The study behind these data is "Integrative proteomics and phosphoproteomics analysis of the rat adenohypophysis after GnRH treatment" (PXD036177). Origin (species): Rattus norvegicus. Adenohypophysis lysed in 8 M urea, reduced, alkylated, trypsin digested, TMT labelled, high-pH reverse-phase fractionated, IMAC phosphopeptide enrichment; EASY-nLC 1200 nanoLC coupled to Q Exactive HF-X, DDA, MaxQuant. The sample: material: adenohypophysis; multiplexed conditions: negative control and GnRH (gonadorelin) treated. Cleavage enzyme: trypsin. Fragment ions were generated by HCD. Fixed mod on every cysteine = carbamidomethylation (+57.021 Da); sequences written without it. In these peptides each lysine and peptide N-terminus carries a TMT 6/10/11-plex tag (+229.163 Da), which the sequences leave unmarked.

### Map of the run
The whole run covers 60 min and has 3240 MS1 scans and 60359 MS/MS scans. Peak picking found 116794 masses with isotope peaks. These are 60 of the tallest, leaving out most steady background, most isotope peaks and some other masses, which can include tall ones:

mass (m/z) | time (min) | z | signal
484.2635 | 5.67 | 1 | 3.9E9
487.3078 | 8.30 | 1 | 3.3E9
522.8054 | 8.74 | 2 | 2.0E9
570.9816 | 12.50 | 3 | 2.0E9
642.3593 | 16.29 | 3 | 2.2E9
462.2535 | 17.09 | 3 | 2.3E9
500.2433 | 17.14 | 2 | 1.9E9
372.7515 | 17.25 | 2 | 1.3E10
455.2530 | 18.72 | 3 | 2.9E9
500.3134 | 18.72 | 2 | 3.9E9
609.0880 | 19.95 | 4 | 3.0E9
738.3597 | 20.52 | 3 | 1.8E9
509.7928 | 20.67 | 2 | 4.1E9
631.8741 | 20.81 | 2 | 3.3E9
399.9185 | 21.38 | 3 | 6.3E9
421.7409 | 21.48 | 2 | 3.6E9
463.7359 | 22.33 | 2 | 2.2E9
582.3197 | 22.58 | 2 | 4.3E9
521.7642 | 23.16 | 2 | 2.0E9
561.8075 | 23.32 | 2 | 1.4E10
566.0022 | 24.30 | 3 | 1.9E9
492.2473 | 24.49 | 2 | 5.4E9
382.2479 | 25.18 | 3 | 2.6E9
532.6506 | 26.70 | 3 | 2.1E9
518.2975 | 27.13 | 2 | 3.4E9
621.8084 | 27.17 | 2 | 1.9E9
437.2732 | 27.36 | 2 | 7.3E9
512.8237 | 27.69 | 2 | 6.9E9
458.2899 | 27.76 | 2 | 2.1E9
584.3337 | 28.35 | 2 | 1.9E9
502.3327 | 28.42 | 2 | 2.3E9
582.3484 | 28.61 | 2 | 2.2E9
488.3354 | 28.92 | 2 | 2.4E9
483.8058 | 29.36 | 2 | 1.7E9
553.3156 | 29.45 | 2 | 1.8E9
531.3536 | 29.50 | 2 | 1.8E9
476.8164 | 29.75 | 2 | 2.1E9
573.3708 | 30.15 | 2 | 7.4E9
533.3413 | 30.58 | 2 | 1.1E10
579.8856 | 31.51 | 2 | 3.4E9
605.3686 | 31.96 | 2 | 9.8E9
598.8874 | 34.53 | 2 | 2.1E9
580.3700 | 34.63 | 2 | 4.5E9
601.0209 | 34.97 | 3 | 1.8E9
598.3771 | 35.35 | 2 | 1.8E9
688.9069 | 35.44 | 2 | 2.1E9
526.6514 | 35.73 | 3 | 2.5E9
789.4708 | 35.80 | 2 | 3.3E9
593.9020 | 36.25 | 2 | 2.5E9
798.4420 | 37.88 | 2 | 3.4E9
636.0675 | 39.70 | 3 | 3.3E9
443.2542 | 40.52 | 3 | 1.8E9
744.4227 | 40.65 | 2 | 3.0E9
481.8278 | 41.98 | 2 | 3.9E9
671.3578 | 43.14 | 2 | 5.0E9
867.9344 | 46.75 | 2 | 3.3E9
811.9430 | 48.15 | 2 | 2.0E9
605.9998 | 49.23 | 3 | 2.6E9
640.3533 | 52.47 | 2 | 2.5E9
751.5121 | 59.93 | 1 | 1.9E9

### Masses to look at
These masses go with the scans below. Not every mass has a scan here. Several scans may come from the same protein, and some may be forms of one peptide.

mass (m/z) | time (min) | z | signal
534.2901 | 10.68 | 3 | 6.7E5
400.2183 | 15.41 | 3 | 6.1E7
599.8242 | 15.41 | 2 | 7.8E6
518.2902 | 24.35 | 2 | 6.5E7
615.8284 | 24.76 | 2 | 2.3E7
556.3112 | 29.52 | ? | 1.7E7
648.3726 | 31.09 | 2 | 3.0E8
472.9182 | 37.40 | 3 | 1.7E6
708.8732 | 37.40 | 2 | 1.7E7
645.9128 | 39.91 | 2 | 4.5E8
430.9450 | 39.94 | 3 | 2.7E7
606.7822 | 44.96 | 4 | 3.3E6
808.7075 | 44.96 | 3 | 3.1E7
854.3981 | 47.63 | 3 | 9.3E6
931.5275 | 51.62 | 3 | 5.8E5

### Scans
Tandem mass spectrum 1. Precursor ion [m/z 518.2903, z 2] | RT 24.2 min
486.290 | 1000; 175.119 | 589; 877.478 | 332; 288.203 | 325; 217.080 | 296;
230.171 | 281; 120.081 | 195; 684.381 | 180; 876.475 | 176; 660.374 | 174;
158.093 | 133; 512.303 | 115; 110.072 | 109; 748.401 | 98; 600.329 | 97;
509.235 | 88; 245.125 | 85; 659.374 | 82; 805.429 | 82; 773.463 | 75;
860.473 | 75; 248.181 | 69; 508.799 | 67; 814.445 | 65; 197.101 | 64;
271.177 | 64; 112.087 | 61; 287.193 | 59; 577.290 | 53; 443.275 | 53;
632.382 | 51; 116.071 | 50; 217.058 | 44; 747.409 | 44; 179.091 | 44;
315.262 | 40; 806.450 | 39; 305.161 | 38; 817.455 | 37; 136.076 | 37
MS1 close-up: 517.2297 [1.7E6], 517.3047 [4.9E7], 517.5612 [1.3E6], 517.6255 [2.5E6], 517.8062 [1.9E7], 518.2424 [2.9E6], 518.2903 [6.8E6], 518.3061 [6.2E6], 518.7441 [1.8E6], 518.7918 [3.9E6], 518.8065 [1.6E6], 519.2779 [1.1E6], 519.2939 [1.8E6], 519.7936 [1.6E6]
Ion assignments: none made
Top candidate: no peptide assigned

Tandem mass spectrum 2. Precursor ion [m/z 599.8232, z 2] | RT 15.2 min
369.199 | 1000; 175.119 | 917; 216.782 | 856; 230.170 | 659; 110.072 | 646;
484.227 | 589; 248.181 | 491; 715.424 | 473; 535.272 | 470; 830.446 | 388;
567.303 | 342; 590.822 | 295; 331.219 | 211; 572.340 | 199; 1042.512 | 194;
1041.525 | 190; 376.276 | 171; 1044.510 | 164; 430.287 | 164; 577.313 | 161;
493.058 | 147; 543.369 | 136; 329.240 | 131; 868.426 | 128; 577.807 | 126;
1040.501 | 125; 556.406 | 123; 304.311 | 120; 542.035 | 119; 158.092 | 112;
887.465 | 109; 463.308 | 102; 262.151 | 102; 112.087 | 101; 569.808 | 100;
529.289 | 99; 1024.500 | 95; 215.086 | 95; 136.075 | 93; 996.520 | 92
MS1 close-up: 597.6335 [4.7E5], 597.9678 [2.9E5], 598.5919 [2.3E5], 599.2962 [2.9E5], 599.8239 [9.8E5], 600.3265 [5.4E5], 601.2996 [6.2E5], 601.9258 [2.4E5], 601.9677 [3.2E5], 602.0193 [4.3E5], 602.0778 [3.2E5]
Ion assignments:
175.119 → y_1+ +R
369.199 → y_3+ +GH
484.227 → y_4+ +D
868.426 → y_8+
331.219 → b_1+ +T
430.287 → b_2+ +V
543.369 → b_3+ +L
715.424 → b_5+ +GN[Deamidated]
830.446 → b_6+ +D
887.465 → b_7+ +G
158.092 → y_1-NH3+
590.822 → p-H2O++
110.072 → Imm-H
112.087 → Imm-R-NH3
230.170 → tag ion
Top candidate: TVLGN[Deamidated]DGHR
Confidence: 99%
Source protein: Fibrinogen alpha chain (Fga, P06399)

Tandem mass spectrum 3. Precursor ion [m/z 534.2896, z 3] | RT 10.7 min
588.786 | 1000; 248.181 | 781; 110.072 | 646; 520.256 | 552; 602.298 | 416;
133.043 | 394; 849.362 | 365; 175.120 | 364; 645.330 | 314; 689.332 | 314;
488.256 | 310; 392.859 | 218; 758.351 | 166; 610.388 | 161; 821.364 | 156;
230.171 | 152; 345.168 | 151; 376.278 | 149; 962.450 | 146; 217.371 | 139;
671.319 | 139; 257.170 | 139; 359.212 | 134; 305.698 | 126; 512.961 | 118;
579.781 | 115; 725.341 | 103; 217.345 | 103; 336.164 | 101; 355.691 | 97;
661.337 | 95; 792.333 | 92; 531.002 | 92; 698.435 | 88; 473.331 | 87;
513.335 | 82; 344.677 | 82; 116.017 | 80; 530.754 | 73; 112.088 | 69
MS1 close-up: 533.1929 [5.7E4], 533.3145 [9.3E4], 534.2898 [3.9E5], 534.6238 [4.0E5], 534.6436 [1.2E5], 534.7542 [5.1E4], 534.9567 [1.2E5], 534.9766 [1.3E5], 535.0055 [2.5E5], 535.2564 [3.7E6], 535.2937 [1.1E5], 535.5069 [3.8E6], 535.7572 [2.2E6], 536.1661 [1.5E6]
Ion assignments:
376.278 → y_1+ +K
513.335 → y_2+ +H
257.170 → y_2++
610.388 → y_3+ +P
305.698 → y_3++
110.072 → Imm-H
230.171 → tag ion
Top candidate: M[Oxidation]NTPSQSPHK
Confidence: 90%
Source protein: Mitogen-activated protein kinase kinase kinase 4 (Map3k4, A0A8I5ZUS1)

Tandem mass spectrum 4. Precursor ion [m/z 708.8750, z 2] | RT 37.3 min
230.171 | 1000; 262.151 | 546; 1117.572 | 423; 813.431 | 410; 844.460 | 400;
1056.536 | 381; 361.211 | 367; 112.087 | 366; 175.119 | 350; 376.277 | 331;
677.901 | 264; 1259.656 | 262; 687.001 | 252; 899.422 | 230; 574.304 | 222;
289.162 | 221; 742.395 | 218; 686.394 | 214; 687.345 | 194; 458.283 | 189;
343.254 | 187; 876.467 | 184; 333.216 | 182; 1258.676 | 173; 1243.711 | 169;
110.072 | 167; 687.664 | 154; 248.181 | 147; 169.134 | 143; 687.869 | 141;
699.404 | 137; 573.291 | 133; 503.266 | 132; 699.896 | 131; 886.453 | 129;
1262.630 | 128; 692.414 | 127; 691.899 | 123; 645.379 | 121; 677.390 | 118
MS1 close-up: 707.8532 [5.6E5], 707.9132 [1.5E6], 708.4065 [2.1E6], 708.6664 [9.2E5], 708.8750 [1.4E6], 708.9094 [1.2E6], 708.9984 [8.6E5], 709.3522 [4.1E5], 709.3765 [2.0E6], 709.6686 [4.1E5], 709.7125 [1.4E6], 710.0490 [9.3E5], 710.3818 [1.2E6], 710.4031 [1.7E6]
Ion assignments:
175.119 → y_1+ +R
289.162 → y_2+ +N
844.460 → y_7+
1056.536 → y_9+ +PD
361.211 → b_1+ +M
573.291 → b_3+ +PD
886.453 → b_6+ +ELA
333.216 → a_1+
112.087 → Imm-R-NH3
230.171 → tag ion
Top candidate: MPDELALENR
Confidence: 99%
Source protein: La ribonucleoprotein 4 (Larp4, A0A8I6ABX4)

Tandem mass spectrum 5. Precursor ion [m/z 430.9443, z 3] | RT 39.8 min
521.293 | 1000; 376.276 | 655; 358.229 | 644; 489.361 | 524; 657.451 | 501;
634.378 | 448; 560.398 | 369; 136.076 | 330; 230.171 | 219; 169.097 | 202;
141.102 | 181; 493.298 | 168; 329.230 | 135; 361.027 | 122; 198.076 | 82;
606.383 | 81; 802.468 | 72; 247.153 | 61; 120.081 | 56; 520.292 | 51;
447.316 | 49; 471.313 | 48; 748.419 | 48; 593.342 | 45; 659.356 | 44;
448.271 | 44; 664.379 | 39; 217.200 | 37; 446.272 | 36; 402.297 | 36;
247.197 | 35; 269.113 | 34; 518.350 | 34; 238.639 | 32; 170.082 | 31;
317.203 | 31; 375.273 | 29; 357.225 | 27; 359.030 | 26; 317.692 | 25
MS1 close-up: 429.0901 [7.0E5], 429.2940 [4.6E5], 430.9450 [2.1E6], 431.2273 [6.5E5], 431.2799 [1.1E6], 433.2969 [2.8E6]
Ion assignments:
376.276 → y_1+ +K
489.361 → y_2+ +I
560.398 → y_3+ +A
657.451 → y_4+ +P
329.230 → y_4++
358.229 → b_1+ +Q
521.293 → b_2+ +Y
634.378 → b_3+ +L
802.468 → b_5+ +PA
493.298 → a_2+
606.383 → a_3+
141.102 → internal PA-CO
169.097 → internal PA
136.076 → Imm-Y
230.171 → tag ion
Top candidate: QYLPAIK
Confidence: 99%
Source protein: Fibrinogen alpha chain (Fga, P06399)

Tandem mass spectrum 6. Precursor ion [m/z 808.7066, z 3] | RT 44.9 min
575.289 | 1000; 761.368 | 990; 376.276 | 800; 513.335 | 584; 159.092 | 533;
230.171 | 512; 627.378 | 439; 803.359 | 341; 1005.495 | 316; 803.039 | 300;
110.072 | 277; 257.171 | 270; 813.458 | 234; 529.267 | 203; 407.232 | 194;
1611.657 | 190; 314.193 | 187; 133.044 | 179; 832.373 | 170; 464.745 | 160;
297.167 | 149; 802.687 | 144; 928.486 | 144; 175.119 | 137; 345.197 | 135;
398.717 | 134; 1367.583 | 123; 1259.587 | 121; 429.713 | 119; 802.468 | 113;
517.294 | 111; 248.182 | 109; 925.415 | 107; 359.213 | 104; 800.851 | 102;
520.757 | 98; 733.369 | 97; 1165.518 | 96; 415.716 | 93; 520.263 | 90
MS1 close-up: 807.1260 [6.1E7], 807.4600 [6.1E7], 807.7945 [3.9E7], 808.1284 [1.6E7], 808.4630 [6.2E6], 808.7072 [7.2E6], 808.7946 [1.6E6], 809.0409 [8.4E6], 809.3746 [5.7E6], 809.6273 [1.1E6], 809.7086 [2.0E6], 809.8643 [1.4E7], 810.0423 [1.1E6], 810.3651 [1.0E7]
Ion assignments:
376.276 → y_1+ +K
513.335 → y_2+ +H
257.171 → y_2++
627.378 → y_3+ +N
314.193 → y_3++
813.458 → y_4+ +W
407.232 → y_4++
928.486 → y_5+ +D
464.745 → y_5++
529.267 → y_6++ +E
1259.587 → y_8+ +SD
832.373 → y_11++ +PFC
925.415 → y_12++ +W
359.213 → b_1+ +E
575.289 → b_3+ +TD
761.368 → b_4+ +W
1005.495 → b_6+ +PF
1165.518 → b_7+ +C
1367.583 → b_9+ +SD
1611.657 → b_11+ +ED
398.717 → y_4-NH3++
520.263 → y_6-H2O++
520.757 → y_6-NH3++
733.369 → a_4+
110.072 → Imm-H
133.044 → Imm-C(cam)
159.092 → Imm-W
230.171 → tag ion
Top candidate: ETDWPFCSDEDWNHK
Confidence: 99%
Source protein: Fibrinogen alpha chain (Fga, P06399)

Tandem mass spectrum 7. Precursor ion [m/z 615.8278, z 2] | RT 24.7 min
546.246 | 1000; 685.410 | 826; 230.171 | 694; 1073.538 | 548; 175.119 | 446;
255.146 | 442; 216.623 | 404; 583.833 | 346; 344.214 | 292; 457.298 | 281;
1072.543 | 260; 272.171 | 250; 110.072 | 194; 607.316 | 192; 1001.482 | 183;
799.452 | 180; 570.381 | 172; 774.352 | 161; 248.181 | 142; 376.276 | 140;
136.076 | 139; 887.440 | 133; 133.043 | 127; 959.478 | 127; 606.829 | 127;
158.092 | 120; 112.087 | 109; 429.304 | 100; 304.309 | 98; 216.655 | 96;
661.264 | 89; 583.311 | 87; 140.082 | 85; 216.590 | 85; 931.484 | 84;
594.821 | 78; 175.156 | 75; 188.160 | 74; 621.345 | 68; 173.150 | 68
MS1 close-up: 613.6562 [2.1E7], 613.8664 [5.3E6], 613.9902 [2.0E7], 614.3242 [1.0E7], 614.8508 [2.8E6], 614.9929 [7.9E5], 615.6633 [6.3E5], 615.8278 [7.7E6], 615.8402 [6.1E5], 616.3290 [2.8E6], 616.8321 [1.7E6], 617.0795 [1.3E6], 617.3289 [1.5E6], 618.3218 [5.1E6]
Ion assignments:
175.119 → y_1+ +R
272.171 → y_2+ +P
546.246 → y_4+ +NC
661.264 → y_5+ +D
774.352 → y_6+ +L
887.440 → y_7+ +I
344.214 → b_1+ +N
457.298 → b_2+ +I
570.381 → b_3+ +L
685.410 → b_4+ +D
799.452 → b_5+ +N
959.478 → b_6+ +C
158.092 → y_1-NH3+
255.146 → y_2-NH3+
429.304 → a_2+
931.484 → a_6+
606.829 → p-H2O++
607.316 → p-NH3++
112.087 → Imm-R-NH3
133.043 → Imm-C(cam)
230.171 → tag ion
Top candidate: NILDNCPR
Confidence: 99%
Source protein: Thrombospondin-4 (Thbs4, P49744)

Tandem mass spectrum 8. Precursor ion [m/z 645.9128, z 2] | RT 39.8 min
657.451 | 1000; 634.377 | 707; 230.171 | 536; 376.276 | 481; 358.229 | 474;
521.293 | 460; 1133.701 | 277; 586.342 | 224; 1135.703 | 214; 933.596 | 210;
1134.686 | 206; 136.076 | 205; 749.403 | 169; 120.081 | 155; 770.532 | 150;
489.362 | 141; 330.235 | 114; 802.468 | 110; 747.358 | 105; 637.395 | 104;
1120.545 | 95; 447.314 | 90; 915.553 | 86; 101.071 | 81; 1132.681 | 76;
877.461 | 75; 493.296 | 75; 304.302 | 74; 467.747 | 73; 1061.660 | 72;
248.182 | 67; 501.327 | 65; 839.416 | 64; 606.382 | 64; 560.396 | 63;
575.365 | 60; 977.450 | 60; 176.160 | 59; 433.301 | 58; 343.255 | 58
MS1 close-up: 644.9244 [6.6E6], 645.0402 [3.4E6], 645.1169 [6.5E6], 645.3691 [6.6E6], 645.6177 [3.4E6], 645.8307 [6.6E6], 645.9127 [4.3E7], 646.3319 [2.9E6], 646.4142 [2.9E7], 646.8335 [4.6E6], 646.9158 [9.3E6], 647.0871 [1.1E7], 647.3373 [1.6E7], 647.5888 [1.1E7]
Same neutral mass as scan 5, in a different charge state and at about the same time. The peaks in common include that scan's b_1+, b_2+, b_3+, b_5+, y_1+, y_2+, y_3+ and y_4+.
Ion assignments:
376.276 → y_1+ +K
489.362 → y_2+ +I
560.396 → y_3+ +A
657.451 → y_4+ +P
770.532 → y_5+ +L
933.596 → y_6+ +Y
358.229 → b_1+ +Q
521.293 → b_2+ +Y
634.377 → b_3+ +L
802.468 → b_5+ +PA
915.553 → b_6+ +I
330.235 → a_1+
493.296 → a_2+
606.382 → a_3+
637.395 → p-NH3++
101.071 → Imm-Q
136.076 → Imm-Y
230.171 → tag ion
Top candidate: QYLPAIK
Confidence: 99%
Source protein: Fibrinogen alpha chain (Fga, P06399)

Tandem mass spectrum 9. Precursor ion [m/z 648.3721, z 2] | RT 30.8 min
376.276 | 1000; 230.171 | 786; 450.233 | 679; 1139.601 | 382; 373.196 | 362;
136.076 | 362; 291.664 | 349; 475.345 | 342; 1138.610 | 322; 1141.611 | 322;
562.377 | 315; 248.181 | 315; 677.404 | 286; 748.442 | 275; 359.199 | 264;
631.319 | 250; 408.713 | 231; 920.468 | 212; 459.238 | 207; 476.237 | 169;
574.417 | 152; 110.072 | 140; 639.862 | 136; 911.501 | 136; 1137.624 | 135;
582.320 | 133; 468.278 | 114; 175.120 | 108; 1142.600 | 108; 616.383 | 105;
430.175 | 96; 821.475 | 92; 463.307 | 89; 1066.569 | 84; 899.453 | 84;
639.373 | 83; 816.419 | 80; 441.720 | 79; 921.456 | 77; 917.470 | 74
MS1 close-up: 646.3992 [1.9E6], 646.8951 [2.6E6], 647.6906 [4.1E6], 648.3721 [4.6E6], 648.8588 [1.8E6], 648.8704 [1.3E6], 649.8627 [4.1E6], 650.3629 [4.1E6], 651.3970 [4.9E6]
Ion assignments:
376.276 → y_1+ +K
920.468 → b_7+
639.373 → p-H2O++
639.862 → p-NH3++
230.171 → tag ion
Top candidate: GFGSLNDK
Confidence: 55%
Runners-up: MNVCVSK, 5%
Different peptides fit this precursor.
Source protein: Fibrinogen alpha chain (Fga, P06399), if the peptide is right

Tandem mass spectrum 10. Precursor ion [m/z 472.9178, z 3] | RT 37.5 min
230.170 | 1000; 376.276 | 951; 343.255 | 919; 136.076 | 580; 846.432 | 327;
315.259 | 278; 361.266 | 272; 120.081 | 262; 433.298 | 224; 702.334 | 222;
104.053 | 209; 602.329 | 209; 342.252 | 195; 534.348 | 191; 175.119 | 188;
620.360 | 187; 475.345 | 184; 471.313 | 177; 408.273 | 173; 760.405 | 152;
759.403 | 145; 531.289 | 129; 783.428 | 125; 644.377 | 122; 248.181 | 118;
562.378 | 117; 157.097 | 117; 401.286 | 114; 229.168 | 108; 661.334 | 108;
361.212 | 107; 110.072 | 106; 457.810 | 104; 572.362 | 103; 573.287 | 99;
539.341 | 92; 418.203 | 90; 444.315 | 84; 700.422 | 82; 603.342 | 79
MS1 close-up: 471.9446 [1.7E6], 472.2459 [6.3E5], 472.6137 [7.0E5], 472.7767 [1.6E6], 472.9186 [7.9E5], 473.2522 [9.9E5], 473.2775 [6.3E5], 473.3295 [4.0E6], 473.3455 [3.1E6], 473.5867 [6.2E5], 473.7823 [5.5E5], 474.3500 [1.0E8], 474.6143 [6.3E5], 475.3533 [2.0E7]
The same neutral mass as scan 4, at another charge and at about the same time. Recurring here: scan 4's b_1+, b_3+ and y_1+.
Ion assignments:
175.119 → y_1+ +R
418.203 → y_3+ +EN
531.289 → y_4+ +L
602.329 → y_5+ +A
361.212 → b_1+ +M
573.287 → b_3+ +PD
702.334 → b_4+ +E
104.053 → Imm-M
230.170 → tag ion
Top candidate: MPDELALENR
Confidence: 90%
Source protein: La ribonucleoprotein 4 (Larp4, A0A8I6ABX4)

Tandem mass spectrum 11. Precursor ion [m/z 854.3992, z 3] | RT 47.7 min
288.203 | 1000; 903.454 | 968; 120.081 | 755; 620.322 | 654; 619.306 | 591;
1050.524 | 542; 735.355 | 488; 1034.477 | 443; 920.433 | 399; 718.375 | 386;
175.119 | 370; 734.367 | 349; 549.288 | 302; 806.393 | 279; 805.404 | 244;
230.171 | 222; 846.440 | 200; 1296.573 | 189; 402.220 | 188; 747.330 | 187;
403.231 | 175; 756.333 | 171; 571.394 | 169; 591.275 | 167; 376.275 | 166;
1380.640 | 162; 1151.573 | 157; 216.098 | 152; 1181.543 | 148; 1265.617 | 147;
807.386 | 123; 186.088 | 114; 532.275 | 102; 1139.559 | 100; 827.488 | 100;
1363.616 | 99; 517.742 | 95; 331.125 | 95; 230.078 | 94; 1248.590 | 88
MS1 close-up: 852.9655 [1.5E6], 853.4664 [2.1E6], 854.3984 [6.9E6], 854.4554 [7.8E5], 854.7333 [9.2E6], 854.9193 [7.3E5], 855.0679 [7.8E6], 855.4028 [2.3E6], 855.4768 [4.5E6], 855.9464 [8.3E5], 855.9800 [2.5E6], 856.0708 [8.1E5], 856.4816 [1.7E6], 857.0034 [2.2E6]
Ion assignments:
175.119 → y_1+ +R
288.203 → y_2+ +L
403.231 → y_3+ +D
532.275 → y_4+ +E
619.306 → y_5+ +S
718.375 → y_6+ +V
846.440 → y_7+ +Q
903.454 → y_8+ +G
1050.524 → y_9+ +F
1151.573 → y_10+ +T
1265.617 → y_11+ +N
1380.640 → y_12+ +D
402.220 → b_2+ +GD
549.288 → b_3+ +F
620.322 → b_4+ +A
735.355 → b_5+ +N[Deamidated]
806.393 → b_6+ +A
920.433 → b_7+ +N
1034.477 → b_8+ +N
1181.543 → b_9+ +F
1296.573 → b_10+ +D
1248.590 → y_11-NH3+
1363.616 → y_12-NH3+
186.088 → internal AN
216.098 → internal NT
230.078 → internal DN
331.125 → internal DNT
120.081 → Imm-F
230.171 → tag ion
Top candidate: GDFAN[Deamidated]ANNFDNTFGQVSEDLR
Confidence: 60%
Runners-up: GDFANAN[Deamidated]NFDNTFGQVSEDLR, 40%
Positional isomers that this scan does not fully resolve.
Source protein: Fibrinogen alpha chain (Fga, P06399)

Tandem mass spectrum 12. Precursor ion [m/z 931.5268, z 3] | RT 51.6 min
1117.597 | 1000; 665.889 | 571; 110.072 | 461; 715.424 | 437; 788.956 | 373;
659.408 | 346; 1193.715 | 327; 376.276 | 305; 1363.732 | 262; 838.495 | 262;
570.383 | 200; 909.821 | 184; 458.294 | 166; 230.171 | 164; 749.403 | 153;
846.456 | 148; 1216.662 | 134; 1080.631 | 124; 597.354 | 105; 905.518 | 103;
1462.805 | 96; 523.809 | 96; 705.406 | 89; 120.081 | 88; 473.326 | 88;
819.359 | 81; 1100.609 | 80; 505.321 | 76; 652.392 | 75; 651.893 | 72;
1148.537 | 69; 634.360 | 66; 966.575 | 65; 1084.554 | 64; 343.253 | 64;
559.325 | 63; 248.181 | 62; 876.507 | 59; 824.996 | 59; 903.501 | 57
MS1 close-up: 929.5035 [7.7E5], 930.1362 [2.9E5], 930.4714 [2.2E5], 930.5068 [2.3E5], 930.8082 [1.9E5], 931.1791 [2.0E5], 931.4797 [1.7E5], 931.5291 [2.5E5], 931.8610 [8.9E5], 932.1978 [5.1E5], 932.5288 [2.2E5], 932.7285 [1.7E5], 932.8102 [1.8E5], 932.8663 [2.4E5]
Ion assignments:
376.276 → y_1+ +K
505.321 → y_2+ +E
634.360 → y_3+ +E
705.406 → y_4+ +A
905.518 → y_6+ +SL
1117.597 → y_8+ +PD
1216.662 → y_9+ +V
1363.732 → y_10+ +F
1462.805 → y_11+ +V
570.383 → b_3+ +VQI
966.575 → b_7+
1080.631 → b_8+ +N
1193.715 → b_9+ +L
665.889 → b_10++ +H
715.424 → b_11++ +V
788.956 → b_12++ +F
838.495 → b_13++ +V
110.072 → Imm-H
120.081 → Imm-F
230.171 → tag ion
Top candidate: VQIPGLENLHVFVPDSLAEEK
Confidence: 99%
Source protein: Mitogen-activated protein kinase kinase kinase 4 (Map3k4, A0A8I5ZUS1)

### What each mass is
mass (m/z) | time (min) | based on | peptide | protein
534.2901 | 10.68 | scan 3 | M[Oxidation]NTPSQSPHK | Map3k4
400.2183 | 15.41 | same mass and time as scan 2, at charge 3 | TVLGN[Deamidated]DGHR | Fga
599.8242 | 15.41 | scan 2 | TVLGN[Deamidated]DGHR | Fga
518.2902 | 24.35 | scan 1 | not assigned | -
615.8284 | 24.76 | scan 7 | NILDNCPR | Thbs4
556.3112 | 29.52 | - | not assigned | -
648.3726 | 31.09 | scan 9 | GFGSLNDK (uncertain) | Fga, if the peptide is right
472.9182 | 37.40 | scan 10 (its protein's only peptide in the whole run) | MPDELALENR | Larp4 (rests on one peptide)
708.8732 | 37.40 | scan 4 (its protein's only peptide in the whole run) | MPDELALENR | Larp4 (rests on one peptide)
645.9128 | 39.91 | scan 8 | QYLPAIK | Fga
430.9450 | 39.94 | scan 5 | QYLPAIK | Fga
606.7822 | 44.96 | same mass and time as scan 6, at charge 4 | ETDWPFCSDEDWNHK | Fga
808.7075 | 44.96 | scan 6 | ETDWPFCSDEDWNHK | Fga
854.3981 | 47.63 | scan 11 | GDFAN[Deamidated]ANNFDNTFGQVSEDLR (site uncertain) | Fga
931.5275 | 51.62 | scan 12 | VQIPGLENLHVFVPDSLAEEK | Map3k4

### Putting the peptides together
- Scans 2, 5, 6, 8 and 11: 4 peptides of Fibrinogen alpha chain (Fga, P06399). These scans cover residues 50-64, 116-136, 220-226 and 411-419 of its 782 residues. Scan 9 may belong here too.
- Scans 3 and 12: 2 peptides of Mitogen-activated protein kinase kinase kinase 4 (Map3k4, A0A8I5ZUS1). These scans cover residues 110-119 and 844-864 of its 1619 residues.